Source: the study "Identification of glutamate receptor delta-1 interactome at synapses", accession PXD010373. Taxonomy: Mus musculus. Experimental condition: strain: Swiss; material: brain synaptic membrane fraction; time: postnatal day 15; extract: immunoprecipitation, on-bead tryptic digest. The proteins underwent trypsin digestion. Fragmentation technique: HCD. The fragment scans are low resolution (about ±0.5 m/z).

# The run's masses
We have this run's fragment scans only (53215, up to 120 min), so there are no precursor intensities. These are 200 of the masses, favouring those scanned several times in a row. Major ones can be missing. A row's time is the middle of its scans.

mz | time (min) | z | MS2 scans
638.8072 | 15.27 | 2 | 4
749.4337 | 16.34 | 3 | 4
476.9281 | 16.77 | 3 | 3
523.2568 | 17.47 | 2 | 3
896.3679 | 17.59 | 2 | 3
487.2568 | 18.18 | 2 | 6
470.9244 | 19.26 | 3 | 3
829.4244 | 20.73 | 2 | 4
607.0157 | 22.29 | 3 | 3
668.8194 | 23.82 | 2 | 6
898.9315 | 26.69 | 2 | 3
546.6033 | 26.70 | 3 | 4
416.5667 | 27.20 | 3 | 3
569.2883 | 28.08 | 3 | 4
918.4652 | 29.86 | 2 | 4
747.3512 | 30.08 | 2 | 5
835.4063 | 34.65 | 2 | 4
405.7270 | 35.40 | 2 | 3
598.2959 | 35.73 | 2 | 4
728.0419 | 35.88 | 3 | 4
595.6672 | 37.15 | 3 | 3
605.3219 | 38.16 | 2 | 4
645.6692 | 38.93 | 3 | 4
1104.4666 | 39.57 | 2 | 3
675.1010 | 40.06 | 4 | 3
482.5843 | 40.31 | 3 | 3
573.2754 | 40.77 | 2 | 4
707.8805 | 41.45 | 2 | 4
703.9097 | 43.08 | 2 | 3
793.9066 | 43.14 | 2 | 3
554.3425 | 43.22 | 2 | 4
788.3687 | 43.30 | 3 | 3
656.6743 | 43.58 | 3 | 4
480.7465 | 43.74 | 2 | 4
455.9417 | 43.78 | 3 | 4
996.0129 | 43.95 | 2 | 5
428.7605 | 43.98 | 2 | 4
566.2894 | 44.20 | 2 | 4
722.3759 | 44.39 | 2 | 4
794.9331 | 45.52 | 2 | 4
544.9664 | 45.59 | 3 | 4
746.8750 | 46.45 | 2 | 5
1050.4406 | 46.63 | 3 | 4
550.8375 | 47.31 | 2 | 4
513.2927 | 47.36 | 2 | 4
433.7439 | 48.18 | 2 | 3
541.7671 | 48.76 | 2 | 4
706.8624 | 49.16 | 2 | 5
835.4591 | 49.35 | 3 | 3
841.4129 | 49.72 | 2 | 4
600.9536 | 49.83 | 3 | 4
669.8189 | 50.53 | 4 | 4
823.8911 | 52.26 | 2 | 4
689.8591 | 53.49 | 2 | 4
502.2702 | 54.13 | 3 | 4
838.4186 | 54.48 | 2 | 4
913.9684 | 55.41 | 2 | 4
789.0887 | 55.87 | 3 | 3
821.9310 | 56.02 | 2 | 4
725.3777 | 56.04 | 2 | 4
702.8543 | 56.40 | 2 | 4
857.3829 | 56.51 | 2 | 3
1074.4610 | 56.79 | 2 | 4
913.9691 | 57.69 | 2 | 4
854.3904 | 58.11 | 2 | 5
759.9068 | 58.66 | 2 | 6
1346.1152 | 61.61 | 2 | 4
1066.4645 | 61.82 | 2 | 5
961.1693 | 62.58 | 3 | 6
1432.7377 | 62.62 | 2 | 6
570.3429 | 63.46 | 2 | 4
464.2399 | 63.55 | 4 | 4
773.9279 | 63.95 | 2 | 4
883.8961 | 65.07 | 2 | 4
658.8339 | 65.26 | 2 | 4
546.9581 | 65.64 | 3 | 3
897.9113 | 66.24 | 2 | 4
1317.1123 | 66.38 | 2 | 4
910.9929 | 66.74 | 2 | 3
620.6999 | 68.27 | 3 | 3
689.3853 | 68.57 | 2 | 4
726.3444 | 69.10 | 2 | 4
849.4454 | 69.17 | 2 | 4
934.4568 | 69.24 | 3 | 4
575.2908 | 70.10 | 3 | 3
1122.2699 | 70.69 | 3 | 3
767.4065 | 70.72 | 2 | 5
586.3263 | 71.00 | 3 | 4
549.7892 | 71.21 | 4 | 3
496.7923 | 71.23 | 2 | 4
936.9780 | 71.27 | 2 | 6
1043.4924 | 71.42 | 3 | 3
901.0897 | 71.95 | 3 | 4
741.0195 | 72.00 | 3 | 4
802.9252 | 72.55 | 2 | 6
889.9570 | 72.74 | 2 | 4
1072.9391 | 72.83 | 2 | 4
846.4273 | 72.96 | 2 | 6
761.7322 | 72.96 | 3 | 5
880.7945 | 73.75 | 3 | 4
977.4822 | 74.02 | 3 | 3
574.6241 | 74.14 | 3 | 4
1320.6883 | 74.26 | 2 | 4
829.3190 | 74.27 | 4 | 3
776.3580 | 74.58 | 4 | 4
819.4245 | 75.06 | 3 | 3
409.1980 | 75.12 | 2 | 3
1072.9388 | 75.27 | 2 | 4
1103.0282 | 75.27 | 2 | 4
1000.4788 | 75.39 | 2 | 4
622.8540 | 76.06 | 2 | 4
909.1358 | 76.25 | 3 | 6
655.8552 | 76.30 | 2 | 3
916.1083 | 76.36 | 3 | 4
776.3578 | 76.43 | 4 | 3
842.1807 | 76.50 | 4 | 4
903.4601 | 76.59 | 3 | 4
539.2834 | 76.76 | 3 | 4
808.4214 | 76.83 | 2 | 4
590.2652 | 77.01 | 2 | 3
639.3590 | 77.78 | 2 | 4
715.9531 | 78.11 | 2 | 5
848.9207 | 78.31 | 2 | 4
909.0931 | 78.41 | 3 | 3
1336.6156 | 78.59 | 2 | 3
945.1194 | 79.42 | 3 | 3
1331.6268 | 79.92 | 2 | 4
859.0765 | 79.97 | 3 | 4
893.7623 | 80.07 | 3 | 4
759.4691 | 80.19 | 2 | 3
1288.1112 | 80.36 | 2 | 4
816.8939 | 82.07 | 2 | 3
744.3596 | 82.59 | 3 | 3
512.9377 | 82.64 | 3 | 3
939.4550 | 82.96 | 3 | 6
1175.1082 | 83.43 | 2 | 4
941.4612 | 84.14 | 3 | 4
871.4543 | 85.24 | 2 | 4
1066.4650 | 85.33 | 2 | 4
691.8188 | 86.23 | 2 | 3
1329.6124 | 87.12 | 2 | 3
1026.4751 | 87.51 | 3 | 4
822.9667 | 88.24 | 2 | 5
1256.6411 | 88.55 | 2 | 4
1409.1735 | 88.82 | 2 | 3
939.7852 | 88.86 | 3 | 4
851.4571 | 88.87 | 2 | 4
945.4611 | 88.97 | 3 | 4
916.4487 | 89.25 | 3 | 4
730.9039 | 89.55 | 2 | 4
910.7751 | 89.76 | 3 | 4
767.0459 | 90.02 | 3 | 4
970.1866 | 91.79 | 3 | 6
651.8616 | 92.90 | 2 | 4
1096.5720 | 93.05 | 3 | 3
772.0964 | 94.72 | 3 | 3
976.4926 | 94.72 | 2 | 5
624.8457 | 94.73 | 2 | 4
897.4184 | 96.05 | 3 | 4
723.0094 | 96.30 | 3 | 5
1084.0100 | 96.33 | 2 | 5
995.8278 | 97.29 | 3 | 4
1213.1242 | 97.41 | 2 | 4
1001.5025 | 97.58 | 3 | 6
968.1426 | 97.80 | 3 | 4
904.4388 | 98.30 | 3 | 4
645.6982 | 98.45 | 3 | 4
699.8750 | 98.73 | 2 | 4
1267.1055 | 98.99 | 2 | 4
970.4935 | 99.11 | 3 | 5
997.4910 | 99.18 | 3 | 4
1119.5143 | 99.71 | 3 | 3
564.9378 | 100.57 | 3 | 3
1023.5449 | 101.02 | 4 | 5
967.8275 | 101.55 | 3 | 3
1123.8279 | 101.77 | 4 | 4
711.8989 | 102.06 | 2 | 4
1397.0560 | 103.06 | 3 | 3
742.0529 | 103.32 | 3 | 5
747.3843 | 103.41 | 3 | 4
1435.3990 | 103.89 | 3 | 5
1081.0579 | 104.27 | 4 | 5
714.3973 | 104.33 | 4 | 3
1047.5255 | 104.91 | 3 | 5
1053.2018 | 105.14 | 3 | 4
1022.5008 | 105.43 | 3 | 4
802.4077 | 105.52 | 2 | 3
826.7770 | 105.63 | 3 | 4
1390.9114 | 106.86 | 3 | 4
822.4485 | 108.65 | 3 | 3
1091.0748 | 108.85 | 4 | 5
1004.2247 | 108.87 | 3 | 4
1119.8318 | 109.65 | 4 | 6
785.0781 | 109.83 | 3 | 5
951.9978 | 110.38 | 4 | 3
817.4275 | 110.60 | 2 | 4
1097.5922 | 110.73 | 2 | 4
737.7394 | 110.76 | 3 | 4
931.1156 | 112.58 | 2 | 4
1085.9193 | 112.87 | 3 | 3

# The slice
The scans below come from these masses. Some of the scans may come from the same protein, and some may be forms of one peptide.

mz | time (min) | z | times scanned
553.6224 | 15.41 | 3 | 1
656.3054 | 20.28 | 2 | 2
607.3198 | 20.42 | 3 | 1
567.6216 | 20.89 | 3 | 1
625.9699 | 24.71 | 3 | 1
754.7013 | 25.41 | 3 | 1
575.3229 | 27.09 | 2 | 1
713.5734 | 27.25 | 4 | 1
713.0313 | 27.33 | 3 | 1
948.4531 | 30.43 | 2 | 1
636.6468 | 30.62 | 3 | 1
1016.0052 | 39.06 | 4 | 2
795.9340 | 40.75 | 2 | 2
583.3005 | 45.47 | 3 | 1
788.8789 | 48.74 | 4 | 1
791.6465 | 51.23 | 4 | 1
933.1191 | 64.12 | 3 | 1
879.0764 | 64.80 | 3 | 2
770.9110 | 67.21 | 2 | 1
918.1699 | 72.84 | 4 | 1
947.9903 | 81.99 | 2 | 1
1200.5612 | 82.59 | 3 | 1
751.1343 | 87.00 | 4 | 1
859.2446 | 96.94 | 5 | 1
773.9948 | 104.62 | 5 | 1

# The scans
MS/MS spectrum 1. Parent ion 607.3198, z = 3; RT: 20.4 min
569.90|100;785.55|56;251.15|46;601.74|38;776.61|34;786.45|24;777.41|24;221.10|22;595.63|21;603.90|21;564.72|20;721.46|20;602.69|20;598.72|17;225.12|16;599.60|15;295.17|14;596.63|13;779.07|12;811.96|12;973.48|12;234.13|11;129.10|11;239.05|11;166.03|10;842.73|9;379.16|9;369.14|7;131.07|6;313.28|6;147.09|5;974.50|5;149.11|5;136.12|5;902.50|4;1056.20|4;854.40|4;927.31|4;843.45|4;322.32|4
Ranking:
#1 LHQQFESYKEQVRK (0.90)
Ion assignments: 129.10 y(1)-H2O, 136.12 imm. Y, 147.09 y(1), 251.15 b(2), 379.16 b(3), 569.90 y(13)+++, 601.74 p-H2O+++, 721.46 y(11)++, 776.61 y(12)-H2O++, 785.55 y(12)++, 854.40 y(13)++

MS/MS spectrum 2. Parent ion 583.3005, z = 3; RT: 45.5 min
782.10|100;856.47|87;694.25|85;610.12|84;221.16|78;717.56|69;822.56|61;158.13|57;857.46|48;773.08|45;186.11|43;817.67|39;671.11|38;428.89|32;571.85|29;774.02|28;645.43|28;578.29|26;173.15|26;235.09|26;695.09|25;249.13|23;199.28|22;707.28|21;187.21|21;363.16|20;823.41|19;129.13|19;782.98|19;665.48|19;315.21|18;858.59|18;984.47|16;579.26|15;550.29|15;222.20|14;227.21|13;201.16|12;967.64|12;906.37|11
Ranking:
#1 NAESQPHQPPLNIFR (0.90)
Ion assignments: 158.13 a(2), 186.11 b(2), 315.21 b(3), 428.89 y(7)++, 610.12 y(10)++, 645.43 y(5)-NH3, 717.56 y(12)++, 782.10 y(13)++, 817.67 y(14)++, 856.47 y(7), 857.46 y(7) isotope, 984.47 y(8)

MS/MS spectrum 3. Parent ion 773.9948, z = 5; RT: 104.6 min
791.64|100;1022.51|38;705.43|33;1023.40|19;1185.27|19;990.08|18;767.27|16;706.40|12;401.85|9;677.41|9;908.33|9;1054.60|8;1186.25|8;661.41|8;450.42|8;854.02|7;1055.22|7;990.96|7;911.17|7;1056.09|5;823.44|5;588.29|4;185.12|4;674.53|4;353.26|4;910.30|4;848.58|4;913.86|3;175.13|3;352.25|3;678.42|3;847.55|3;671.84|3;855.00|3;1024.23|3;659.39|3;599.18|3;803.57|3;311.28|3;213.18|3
Ranking:
#1 GPRPPTVPPPMQELPDLSHLTEEERNIIMAVMDR (0.90)
Ion assignments: 175.13 y(1), 311.28 b(3), 353.26 b(7)++, 401.85 b(8)++, 450.42 b(9)++, 588.29 b(6)-H2O, 674.53 y(11)++, 677.41 a(7) or b(19)-H2O+++, 705.43 b(7), 706.40 b(7) isotope, 791.64 b(22)-H2O+++, 803.57 y(13)++, 854.02 y(14)++, 990.08 y(25)+++, 1022.51 y(17)++ or y(26)+++, 1185.27 y(20)++

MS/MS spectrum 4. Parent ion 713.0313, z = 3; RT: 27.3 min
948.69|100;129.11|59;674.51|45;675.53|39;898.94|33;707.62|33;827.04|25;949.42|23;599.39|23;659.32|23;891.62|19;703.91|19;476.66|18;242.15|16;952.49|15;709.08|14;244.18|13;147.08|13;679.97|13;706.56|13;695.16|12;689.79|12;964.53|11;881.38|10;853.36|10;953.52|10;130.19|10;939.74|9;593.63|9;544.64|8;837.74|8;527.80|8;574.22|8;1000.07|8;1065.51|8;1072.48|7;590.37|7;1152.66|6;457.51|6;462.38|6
Ranking:
#1 LKNEGENEASLAQYKESVK (0.99)
Ion assignments: 129.11 y(1)-H2O, 147.08 y(1), 242.15 b(2), 457.51 b(8)++, 462.38 y(4), 476.66 y(8)++, 527.80 b(10)-H2O++, 590.37 y(5), 593.63 b(11)++, 827.04 y(15)++, 881.38 y(7), 891.62 y(16)++, 948.69 y(17)++, 952.49 y(8), 953.52 y(8) isotope, 1065.51 y(9), 1072.48 b(10), 1152.66 y(10)

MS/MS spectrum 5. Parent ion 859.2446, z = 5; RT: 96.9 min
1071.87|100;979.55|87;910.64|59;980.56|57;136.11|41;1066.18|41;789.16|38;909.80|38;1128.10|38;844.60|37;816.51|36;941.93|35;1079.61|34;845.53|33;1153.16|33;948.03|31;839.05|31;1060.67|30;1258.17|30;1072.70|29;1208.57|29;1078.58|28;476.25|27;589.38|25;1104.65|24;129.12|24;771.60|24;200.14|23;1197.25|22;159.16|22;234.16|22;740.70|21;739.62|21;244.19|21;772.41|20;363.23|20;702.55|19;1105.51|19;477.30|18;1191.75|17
Ranking:
#1 GSLADVVGHLRAGDEVLEWN(deam)GKPLPGATNEEVYNIILESK with an M+1 precursor (0.90)
Ion assignments: 129.12 y(1)-H2O, 136.11 imm. Y, 159.16 imm. W, 234.16 y(2), 363.23 y(3), 476.25 y(4), 589.38 y(5), 702.55 y(6), 739.62 b(15)++, 789.16 b(16)++, 816.51 y(7), 948.03 b(28)+++, 979.55 y(8), 980.56 y(8) isotope, 1060.67 b(20)++, 1071.87 b(31)+++, 1078.58 y(9), 1153.16 b(22)++, 1197.25 b(34)+++, 1258.17 b(24)++

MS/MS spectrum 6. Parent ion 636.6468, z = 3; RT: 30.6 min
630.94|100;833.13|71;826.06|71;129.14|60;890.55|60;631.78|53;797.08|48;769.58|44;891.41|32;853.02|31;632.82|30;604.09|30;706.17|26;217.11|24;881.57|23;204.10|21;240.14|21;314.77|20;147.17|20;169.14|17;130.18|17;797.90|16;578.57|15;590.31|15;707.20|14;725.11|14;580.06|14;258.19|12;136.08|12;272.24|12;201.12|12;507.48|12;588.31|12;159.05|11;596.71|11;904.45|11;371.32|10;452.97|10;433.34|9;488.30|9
Ranking:
#1 KEIGQDGFEWQRTEGK (0.90)
Ion assignments: 129.14 y(1)-H2O, 147.17 y(1), 159.05 imm. W, 204.10 y(2), 240.14 b(2)-H2O, 258.19 b(2), 371.32 b(3), 452.97 y(7)++, 590.31 y(5), 630.94 p-H2O+++, 769.58 y(13)++, 826.06 y(14)++, 853.02 b(14)++, 881.57 b(15)++ or y(15)-H2O++, 890.55 y(15)++, 904.45 y(7)

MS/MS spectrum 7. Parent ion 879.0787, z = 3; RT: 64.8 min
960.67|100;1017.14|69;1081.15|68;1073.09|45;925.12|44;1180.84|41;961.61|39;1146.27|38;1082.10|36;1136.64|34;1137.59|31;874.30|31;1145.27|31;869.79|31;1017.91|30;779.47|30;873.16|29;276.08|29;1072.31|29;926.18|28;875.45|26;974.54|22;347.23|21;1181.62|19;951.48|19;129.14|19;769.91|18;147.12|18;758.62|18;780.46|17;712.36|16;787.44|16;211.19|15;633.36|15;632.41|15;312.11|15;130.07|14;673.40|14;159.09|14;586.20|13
Ranking:
#1 SGMAQQIAYEMHLEQQSEGELQK (0.90)
Ion assignments: 129.14 y(1)-H2O, 147.12 y(1), 276.08 b(3), 347.23 b(4), 586.20 b(6)-NH3, 769.91 y(13)-H2O++, 787.44 b(8), 873.16 p-H2O+++, 925.12 y(15)++, 951.48 y(16)-H2O++, 960.67 y(16)++, 1017.14 y(17)++, 1081.15 y(18)++, 1145.27 y(19)++, 1180.84 y(20)++ or b(21)++

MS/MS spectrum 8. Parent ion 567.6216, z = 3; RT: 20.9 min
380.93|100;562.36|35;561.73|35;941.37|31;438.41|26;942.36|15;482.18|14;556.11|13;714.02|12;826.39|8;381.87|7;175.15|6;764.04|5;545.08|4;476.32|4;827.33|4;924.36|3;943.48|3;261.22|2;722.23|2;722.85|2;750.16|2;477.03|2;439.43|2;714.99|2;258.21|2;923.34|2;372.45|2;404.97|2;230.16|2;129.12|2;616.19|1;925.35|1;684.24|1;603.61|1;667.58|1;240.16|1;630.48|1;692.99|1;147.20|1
Ranking:
#1 QEPVRTDDGRAMAVR (0.90)
Ion assignments: 175.15 y(1), 380.93 y(7)++, 438.41 y(8)++, 476.32 y(4), 482.18 y(13)+++, 561.73 p-H2O+++, 722.23 y(13)++, 764.04 b(14)++, 826.39 b(7), 827.33 b(7) isotope, 924.36 b(8)-NH3, 925.35 b(8)-NH3 isotope, 941.37 b(8), 942.36 b(8) isotope

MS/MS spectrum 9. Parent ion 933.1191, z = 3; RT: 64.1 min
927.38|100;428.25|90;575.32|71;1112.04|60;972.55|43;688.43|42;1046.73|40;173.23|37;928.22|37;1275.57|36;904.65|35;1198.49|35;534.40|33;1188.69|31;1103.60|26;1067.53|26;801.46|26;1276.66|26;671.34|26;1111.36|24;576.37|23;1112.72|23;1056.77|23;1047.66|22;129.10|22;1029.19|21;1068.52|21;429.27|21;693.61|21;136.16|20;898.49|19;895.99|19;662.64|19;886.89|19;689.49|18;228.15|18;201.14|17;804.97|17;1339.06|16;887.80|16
Ranking:
#1 QPSRESTDGSINSYSSEGNLIFPGVR (0.90)
Ion assignments: 136.16 imm. Y, 428.25 y(4), 429.27 y(4) isotope, 575.32 y(5), 576.37 y(5) isotope, 671.34 y(6)-NH3 or b(13)-H2O++, 688.43 y(6), 689.49 y(6) isotope, 801.46 y(7), 898.49 y(8)-NH3, 904.65 b(17)-H2O++, 927.38 p-H2O+++, 972.55 y(9), 1046.73 b(20)-H2O++, 1056.77 y(20)++, 1112.04 b(21)++, 1188.69 y(11), 1275.57 y(12), 1276.66 y(12) isotope

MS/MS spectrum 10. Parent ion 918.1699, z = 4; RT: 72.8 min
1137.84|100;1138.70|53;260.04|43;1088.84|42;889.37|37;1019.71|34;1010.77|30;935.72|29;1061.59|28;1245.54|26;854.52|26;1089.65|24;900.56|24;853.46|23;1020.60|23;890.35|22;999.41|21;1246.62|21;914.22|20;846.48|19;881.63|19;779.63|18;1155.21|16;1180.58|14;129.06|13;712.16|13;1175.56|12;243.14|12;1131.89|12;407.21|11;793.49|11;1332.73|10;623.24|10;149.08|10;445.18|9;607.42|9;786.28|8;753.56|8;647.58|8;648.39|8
Ranking:
#1 MQFSFEEYEKAQNPAYFEGKPASLDEGAMAGAR (0.90)
Ion assignments: 243.14 b(2)-NH3, 260.04 b(2), 407.21 b(3), 623.24 b(5)-H2O or y(13)++, 935.72 y(18)++, 1010.77 y(28)+++ or y(20)-H2O++, 1019.71 y(20)++, 1088.84 y(30)+++, 1137.84 y(31)+++, 1180.58 y(32)+++, 1245.54 y(13), 1246.62 y(13) isotope

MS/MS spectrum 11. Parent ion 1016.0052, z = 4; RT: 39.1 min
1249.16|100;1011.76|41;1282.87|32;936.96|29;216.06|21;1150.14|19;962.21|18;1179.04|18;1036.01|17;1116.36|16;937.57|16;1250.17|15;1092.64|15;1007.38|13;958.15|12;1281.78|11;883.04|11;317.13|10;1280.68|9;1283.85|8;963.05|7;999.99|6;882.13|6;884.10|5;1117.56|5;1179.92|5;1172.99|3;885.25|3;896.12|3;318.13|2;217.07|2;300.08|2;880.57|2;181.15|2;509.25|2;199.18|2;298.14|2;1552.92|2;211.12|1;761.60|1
Ranking:
#1 SQTPLSTAAVSSQDTASHGAPLDRNKGAEPSQQALGPEQK with an M+1 precursor (0.60)
Ion assignments: 216.06 b(2), 300.08 b(3)-NH3, 317.13 b(3), 1092.64 y(32)+++, 1116.36 y(33)+++, 1179.04 y(35)+++

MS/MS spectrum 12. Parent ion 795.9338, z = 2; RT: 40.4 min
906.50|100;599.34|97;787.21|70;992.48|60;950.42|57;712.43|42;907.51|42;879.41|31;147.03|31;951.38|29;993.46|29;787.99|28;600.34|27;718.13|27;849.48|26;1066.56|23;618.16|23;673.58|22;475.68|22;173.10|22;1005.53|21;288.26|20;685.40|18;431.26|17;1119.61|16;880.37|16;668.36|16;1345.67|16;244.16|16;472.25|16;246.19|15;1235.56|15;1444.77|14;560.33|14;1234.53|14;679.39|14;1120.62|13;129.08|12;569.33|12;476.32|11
Ranking:
#1 VGSLDNVGHLPAGGAVK (0.99)
Ion assignments: 129.08 a(2) or y(1)-H2O, 147.03 y(1), 244.16 b(3), 246.19 y(2), 431.26 y(5), 472.25 b(5), 560.33 y(12)++, 569.33 b(6)-NH3, 599.34 y(7), 600.34 y(7) isotope, 618.16 y(13)++, 668.36 b(7)-NH3, 673.58 b(15)++, 685.40 b(7), 712.43 y(8), 718.13 y(15)++, 787.21 p-H2O++, 849.48 y(9), 879.41 b(9), 880.37 b(9) isotope, 906.50 y(10), 907.51 y(10) isotope, 992.48 b(10), 993.46 b(10) isotope, 1005.53 y(11), 1119.61 y(12), 1120.62 y(12) isotope, 1234.53 y(13), 1345.67 b(15), 1444.77 b(16)

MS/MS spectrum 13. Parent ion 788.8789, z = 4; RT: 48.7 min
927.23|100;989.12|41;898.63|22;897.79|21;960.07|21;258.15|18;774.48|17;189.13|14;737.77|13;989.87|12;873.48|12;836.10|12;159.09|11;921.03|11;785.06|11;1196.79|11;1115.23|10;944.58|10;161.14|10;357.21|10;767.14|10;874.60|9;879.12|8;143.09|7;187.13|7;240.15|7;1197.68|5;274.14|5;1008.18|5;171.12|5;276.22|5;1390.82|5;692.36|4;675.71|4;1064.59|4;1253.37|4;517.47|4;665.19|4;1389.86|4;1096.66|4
Ranking:
#1 STSVSGEIYTLEHNDGSQSDTAVGTVGAGGKK (0.99)
Ion assignments: 161.14 a(2), 171.12 b(2)-H2O, 189.13 b(2), 258.15 b(3)-H2O or y(2)-NH3, 276.22 b(3), 357.21 b(4)-H2O, 517.47 y(6), 774.48 y(9), 836.10 y(25)+++, 873.48 y(10), 879.12 y(26)+++, 897.79 y(27)+++, 921.03 y(28)-H2O+++, 927.23 y(28)+++, 944.58 y(11), 960.07 y(29)+++, 989.12 y(30)+++, 1008.18 y(21)++, 1064.59 y(22)++, 1115.23 y(23)++, 1196.79 y(24)++, 1253.37 y(25)++, 1389.86 y(28)++

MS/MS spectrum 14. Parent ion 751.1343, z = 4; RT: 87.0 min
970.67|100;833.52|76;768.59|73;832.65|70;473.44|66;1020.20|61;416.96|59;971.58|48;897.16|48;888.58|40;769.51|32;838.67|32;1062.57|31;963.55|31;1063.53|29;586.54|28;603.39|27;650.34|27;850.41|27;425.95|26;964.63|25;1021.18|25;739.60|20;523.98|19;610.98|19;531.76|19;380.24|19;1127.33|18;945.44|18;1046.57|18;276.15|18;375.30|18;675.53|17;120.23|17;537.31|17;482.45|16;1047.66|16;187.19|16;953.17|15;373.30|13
Ranking:
#1 HIGNDIVTIVFQEGEESSPAFKPSMIR (0.99)
Ion assignments: 120.23 imm. F, 375.30 b(7)++, 425.95 b(8)++, 482.45 b(9)++, 523.98 y(9)++, 531.76 b(10)++, 537.31 b(5), 603.39 y(5), 610.98 y(11)++, 650.34 b(6), 675.53 y(12)++, 768.59 y(14)++, 832.65 y(15)++ or b(23)+++, 850.41 b(8), 897.16 y(16)++, 945.44 b(9)-H2O, 963.55 b(9), 970.67 y(17)++, 1020.20 y(18)++, 1046.57 y(9), 1062.57 b(10) or b(20)++, 1127.33 y(20)++ or b(21)-H2O++

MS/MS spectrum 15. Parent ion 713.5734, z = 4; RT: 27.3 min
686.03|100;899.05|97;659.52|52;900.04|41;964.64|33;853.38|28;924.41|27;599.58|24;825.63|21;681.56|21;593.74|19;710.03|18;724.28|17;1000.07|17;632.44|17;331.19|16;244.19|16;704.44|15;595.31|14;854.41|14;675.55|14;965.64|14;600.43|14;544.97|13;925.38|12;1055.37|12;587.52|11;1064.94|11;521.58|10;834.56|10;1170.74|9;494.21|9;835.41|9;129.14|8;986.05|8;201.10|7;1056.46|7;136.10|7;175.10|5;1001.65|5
Ranking:
#1 IERDSREHEEPTTSEMAEETYSPK (0.90)
Ion assignments: 129.14 y(1)-H2O, 136.10 imm. Y, 244.19 y(2), 331.19 y(3), 494.21 y(4), 595.31 y(5), 599.58 b(15)+++, 710.03 b(18)+++, 724.28 y(6), 834.56 b(14)++, 853.38 y(7), 854.41 y(7) isotope, 899.05 b(15)++, 924.41 y(8), 925.38 y(8) isotope, 964.64 b(16)++, 1000.07 b(17)++, 1055.37 y(9), 1056.46 y(9) isotope, 1064.94 b(18)++, 1170.74 b(20)-H2O++

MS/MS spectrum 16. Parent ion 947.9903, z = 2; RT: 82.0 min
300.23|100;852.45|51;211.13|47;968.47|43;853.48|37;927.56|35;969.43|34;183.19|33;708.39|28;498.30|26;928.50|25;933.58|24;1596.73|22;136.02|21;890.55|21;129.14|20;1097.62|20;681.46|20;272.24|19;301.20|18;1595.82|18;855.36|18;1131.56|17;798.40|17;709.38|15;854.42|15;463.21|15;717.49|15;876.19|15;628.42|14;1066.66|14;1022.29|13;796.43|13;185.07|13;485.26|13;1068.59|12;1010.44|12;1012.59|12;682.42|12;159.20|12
Ranking:
#1 WHTLTSELPPAAGAYPLA (0.90)
Ion assignments: 136.02 imm. Y, 185.07 y(2)-H2O, 300.23 y(3), 463.21 y(4), 681.46 b(13)++, 708.39 b(6)-H2O, 709.38 b(6)-H2O isotope, 798.40 b(15)++, 855.36 b(7), 927.56 y(10), 928.50 y(10) isotope, 968.47 b(8), 1595.82 b(15), 1596.73 b(15) isotope

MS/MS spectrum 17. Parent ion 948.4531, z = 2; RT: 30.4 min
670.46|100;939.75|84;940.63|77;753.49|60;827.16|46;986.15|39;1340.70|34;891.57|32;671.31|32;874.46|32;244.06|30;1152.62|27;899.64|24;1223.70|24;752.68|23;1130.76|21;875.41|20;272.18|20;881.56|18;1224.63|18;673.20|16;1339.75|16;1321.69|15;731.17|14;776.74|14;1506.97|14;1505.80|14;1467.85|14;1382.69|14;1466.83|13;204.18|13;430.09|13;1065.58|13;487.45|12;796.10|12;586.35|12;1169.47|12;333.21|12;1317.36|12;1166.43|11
Against scan 4, the neutral mass is about 241.18 Da lighter. Recurring here: scan 4's y(7), y(9), y(10), y(15)++ and y(16)++.
Ranking:
#1 NEGENEASLAQYKESVK (0.99)
Ion assignments: 244.06 b(2), 333.21 y(3), 430.09 b(4), 673.20 b(6), 753.49 y(6), 827.16 y(15)++, 881.56 y(7), 891.57 y(16)++, 939.75 p-H2O++, 1065.58 y(9), 1152.62 y(10), 1223.70 y(11), 1224.63 y(11) isotope, 1466.83 y(13), 1467.85 y(13) isotope

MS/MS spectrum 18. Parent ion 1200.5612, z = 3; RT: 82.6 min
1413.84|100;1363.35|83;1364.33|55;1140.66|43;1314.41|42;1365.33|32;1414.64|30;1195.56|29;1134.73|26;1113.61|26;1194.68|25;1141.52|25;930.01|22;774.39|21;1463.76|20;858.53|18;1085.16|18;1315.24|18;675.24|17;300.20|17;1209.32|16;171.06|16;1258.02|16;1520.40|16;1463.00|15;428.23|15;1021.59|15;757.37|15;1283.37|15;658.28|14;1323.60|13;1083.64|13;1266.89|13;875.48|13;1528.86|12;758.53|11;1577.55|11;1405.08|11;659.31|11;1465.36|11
Ranking:
#1 VAEFNNVTPLSEEEVTSVKDMS(ph)PSAETEAPLAK (0.70)
#2 VAEFNNVTPLSEEEVTS(ph)VKDMSPSAETEAPLAK (0.10)
Ion assignments (top candidate): 171.06 b(2), 300.20 b(3), 428.23 y(4), 658.28 b(6)-NH3, 675.24 b(6), 757.37 b(7)-NH3, 774.39 b(7), 858.53 y(8), 875.48 b(8), 1113.61 y(11), 1194.68 p-H2O+++, 1195.56 b(22)-H3PO4++, 1209.32 y(23)-H3PO4++, 1258.02 y(23)++, 1314.41 y(24)++ or y(25)-H3PO4++, 1363.35 y(25)++, 1413.84 y(26)++, 1463.00 y(27)++, 1520.40 y(28)++, 1577.55 y(29)++

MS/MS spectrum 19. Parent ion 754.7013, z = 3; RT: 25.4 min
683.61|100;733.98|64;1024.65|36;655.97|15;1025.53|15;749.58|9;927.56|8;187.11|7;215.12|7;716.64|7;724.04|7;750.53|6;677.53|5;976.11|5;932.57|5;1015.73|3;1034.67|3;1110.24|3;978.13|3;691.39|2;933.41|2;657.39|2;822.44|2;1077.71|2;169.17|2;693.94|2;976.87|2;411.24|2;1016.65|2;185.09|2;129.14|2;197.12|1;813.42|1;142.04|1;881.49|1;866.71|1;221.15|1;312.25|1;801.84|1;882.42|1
Ranking:
#1 LTPSGYEWGRQNTDKGNNPK (0.90)
Ion assignments: 187.11 a(2), 215.12 b(2), 655.97 y(12)-H2O++, 657.39 y(6), 683.61 y(18)+++, 822.44 y(14)++, 932.57 y(16)++, 976.11 y(17)++, 1024.65 y(18)++

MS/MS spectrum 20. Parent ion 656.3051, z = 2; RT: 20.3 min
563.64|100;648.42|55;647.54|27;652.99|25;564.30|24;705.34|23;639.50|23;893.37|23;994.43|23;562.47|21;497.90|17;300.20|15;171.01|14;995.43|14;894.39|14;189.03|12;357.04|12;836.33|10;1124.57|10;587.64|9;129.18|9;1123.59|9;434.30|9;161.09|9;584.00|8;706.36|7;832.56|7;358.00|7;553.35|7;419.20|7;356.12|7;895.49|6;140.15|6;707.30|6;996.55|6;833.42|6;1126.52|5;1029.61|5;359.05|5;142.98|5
Ranking:
#1 STETGMAAEMRK (0.99)
Ion assignments: 161.09 a(2), 171.01 b(2)-H2O, 189.03 b(2), 300.20 b(3)-H2O, 419.20 b(4), 434.30 y(3), 497.90 y(9)++, 553.35 y(10)-H2O++, 562.47 y(10)++, 647.54 p-H2O++, 705.34 y(6), 706.36 y(6) isotope, 836.33 y(7), 893.37 y(8), 894.39 y(8) isotope, 994.43 y(9), 995.43 y(9) isotope, 1123.59 y(10)

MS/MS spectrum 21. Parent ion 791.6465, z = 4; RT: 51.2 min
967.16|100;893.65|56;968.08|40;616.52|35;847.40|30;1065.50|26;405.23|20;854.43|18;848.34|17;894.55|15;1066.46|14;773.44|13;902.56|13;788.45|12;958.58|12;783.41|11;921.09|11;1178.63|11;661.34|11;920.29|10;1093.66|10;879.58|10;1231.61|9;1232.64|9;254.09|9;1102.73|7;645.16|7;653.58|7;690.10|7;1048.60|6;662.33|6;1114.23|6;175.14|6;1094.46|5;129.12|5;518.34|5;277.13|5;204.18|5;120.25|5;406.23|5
Ranking:
#1 GASAHTSPQTPPARDTPLFPSSLGEGEIQSK (0.90)
Ion assignments: 120.25 imm. F, 518.34 b(11)++, 616.52 y(12)++, 645.16 b(19)+++, 661.34 y(6), 662.33 y(6) isotope, 690.10 y(13)++, 773.44 y(7)-NH3 or b(23)+++, 788.45 b(16)++, 847.40 y(8), 848.34 y(8) isotope, 854.43 b(26)+++, 893.65 b(18)++, 920.29 b(10)-H2O, 967.16 b(19)++, 1065.50 y(20)++, 1093.66 b(22)-H2O++, 1102.73 b(22)++, 1178.63 b(24)-H2O++, 1231.61 y(12), 1232.64 y(12) isotope

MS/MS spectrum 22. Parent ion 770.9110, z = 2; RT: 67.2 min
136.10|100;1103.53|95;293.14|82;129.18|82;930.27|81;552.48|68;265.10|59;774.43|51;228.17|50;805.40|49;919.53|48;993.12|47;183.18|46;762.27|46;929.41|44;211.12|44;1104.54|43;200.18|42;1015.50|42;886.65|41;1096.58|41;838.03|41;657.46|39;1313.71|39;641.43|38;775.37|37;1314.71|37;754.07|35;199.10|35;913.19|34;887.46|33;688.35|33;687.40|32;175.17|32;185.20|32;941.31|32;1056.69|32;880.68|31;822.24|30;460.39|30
Ranking:
#1 QVPLPSPSSMSAALR (0.90)
Ion assignments: 175.17 y(1), 200.18 a(2), 211.12 b(2)-NH3, 228.17 b(2), 460.39 y(9)++, 552.48 y(11)++, 657.46 y(13)++, 762.27 p-H2O++, 822.24 y(8), 919.53 y(9), 1103.53 y(11), 1104.54 y(11) isotope, 1313.71 y(13), 1314.71 y(13) isotope

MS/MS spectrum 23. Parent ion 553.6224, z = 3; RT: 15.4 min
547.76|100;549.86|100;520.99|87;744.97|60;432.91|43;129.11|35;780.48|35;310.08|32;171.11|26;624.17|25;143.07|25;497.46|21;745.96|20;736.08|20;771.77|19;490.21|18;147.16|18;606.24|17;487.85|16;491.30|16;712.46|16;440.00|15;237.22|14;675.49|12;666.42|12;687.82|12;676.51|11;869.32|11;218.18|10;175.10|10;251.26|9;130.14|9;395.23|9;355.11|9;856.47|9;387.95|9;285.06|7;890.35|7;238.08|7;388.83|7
Ranking:
#1 VANQLDKDHAKEYK (0.99)
Ion assignments: 129.11 y(1)-H2O, 143.07 a(2) or b(3)++, 147.16 y(1), 171.11 b(2), 285.06 b(3), 310.08 y(2), 395.23 b(4)-H2O, 520.99 y(13)+++, 547.76 p-H2O+++, 624.17 y(10)++ or b(6)-NH3, 666.42 b(12)-H2O++, 675.49 b(12)++, 687.82 y(11)++, 736.08 y(12)-H2O++, 744.97 y(12)++, 780.48 y(13)++, 890.35 y(7)

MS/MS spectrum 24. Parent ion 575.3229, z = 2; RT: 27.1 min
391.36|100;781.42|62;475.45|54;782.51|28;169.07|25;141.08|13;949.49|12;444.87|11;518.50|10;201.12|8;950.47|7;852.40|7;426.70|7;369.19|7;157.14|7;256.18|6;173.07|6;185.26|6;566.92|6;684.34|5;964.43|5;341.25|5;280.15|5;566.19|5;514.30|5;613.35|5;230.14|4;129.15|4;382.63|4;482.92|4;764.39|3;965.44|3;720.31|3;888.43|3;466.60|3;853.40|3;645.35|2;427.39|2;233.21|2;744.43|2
Ranking:
#1 LSPAPAVRQPN (0.99)
Ion assignments: 173.07 a(2), 201.12 b(2), 230.14 y(2), 280.15 b(3)-H2O, 369.19 b(4), 391.36 y(7)++, 426.70 y(8)++, 475.45 y(9)++, 514.30 y(4), 613.35 y(5), 684.34 y(6), 781.42 y(7), 782.51 y(7) isotope, 852.40 y(8), 853.40 y(8) isotope, 949.49 y(9), 950.47 y(9) isotope

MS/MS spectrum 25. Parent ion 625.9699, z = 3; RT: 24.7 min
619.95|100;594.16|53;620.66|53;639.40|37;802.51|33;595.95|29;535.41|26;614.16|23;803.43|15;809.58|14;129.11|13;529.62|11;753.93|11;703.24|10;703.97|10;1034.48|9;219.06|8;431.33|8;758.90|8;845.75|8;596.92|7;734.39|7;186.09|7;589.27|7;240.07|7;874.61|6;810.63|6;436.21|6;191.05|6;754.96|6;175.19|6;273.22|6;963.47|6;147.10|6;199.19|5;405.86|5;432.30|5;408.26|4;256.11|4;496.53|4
Ranking:
#1 QGSPTQSPPADTSFGSRR (0.99)
Ion assignments: 175.19 y(1), 186.09 b(2), 256.11 b(3)-NH3, 273.22 b(3), 405.86 y(7)++, 529.62 y(15)-H2O+++ or y(15)-NH3+++, 535.41 y(15)+++, 595.95 y(11)++, 619.95 p-H2O+++, 639.40 y(12)++, 703.24 y(13)++, 753.93 y(14)++, 802.51 y(15)++, 874.61 y(17)++

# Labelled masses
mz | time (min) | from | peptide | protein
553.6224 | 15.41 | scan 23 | VANQLDKDHAKEYK | Mtss1
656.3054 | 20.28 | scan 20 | STETGMAAEMRK | Rims1
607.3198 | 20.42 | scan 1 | LHQQFESYKEQVRK | Rims1
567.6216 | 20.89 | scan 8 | QEPVRTDDGRAMAVR | Rhob
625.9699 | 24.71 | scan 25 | QGSPTQSPPADTSFGSRR | Rims1
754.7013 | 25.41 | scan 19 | LTPSGYEWGRQNTDKGNNPK | Prpf8
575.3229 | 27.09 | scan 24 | LSPAPAVRQPN | Tspyl5
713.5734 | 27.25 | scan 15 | IERDSREHEEPTTSEMAEETYSPK | Igfbp5
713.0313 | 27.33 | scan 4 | LKNEGENEASLAQYKESVK | Mrps35
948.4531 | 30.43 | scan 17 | NEGENEASLAQYKESVK | Mrps35
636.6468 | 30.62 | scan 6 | KEIGQDGFEWQRTEGK | Map4
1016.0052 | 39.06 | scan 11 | SQTPLSTAAVSSQDTASHGAPLDRNKGAEPSQQALGPEQK with an M+1 precursor (uncertain) | Rims1, if the peptide is right
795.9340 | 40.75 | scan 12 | VGSLDNVGHLPAGGAVK | Map4
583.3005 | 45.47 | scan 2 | NAESQPHQPPLNIFR | Rims1
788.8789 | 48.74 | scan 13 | STSVSGEIYTLEHNDGSQSDTAVGTVGAGGKK | Rims1
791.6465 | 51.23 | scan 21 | GASAHTSPQTPPARDTPLFPSSLGEGEIQSK | Garnl3
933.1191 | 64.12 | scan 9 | QPSRESTDGSINSYSSEGNLIFPGVR | Rims1
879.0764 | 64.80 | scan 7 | SGMAQQIAYEMHLEQQSEGELQK | Ralgapb
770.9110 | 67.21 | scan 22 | QVPLPSPSSMSAALR | Doc2a
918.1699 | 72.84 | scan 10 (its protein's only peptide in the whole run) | MQFSFEEYEKAQNPAYFEGKPASLDEGAMAGAR | Iqsec2 (rests on one peptide)
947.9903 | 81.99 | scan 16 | WHTLTSELPPAAGAYPLA | Doc2a
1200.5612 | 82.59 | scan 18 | VAEFNNVTPLSEEEVTSVKDMS(ph)PSAETEAPLAK (uncertain) | Map4, if the peptide is right
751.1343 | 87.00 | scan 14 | HIGNDIVTIVFQEGEESSPAFKPSMIR | Garnl3
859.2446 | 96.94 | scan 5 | GSLADVVGHLRAGDEVLEWN(deam)GKPLPGATNEEVYNIILESK with an M+1 precursor | Rims1
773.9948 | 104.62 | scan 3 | GPRPPTVPPPMQELPDLSHLTEEERNIIMAVMDR | Rims1

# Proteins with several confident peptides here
- Scans 1, 2, 3, 5, 9, 13, 20 and 25: 8 peptides of Regulating synaptic membrane exocytosis protein 1 (Rims1, Q99NE5). These scans cover residues 9-42, 72-86, 107-120, 476-515, 1021-1038, 1169-1200, 1240-1251 and 1255-1280 of its 1463 residues. Scan 11 may belong here too.
- Scans 4 and 17: 2 peptides of Small ribosomal subunit protein mS35 (Mrps35, Q8BJZ4). These scans cover residues 296-314 of its 320 residues.
- Scans 14 and 21: 2 peptides of GTPase-activating Rap/Ran-GAP domain-like protein 3 (Garnl3, Q3V0G7). These scans cover residues 320-346 and 842-872 of its 1038 residues.
- Scans 16 and 22: 2 peptides of Double C2-like domain-containing protein alpha (Doc2a, Q7TNF0). These scans cover residues 221-235 and 388-405 of its 405 residues.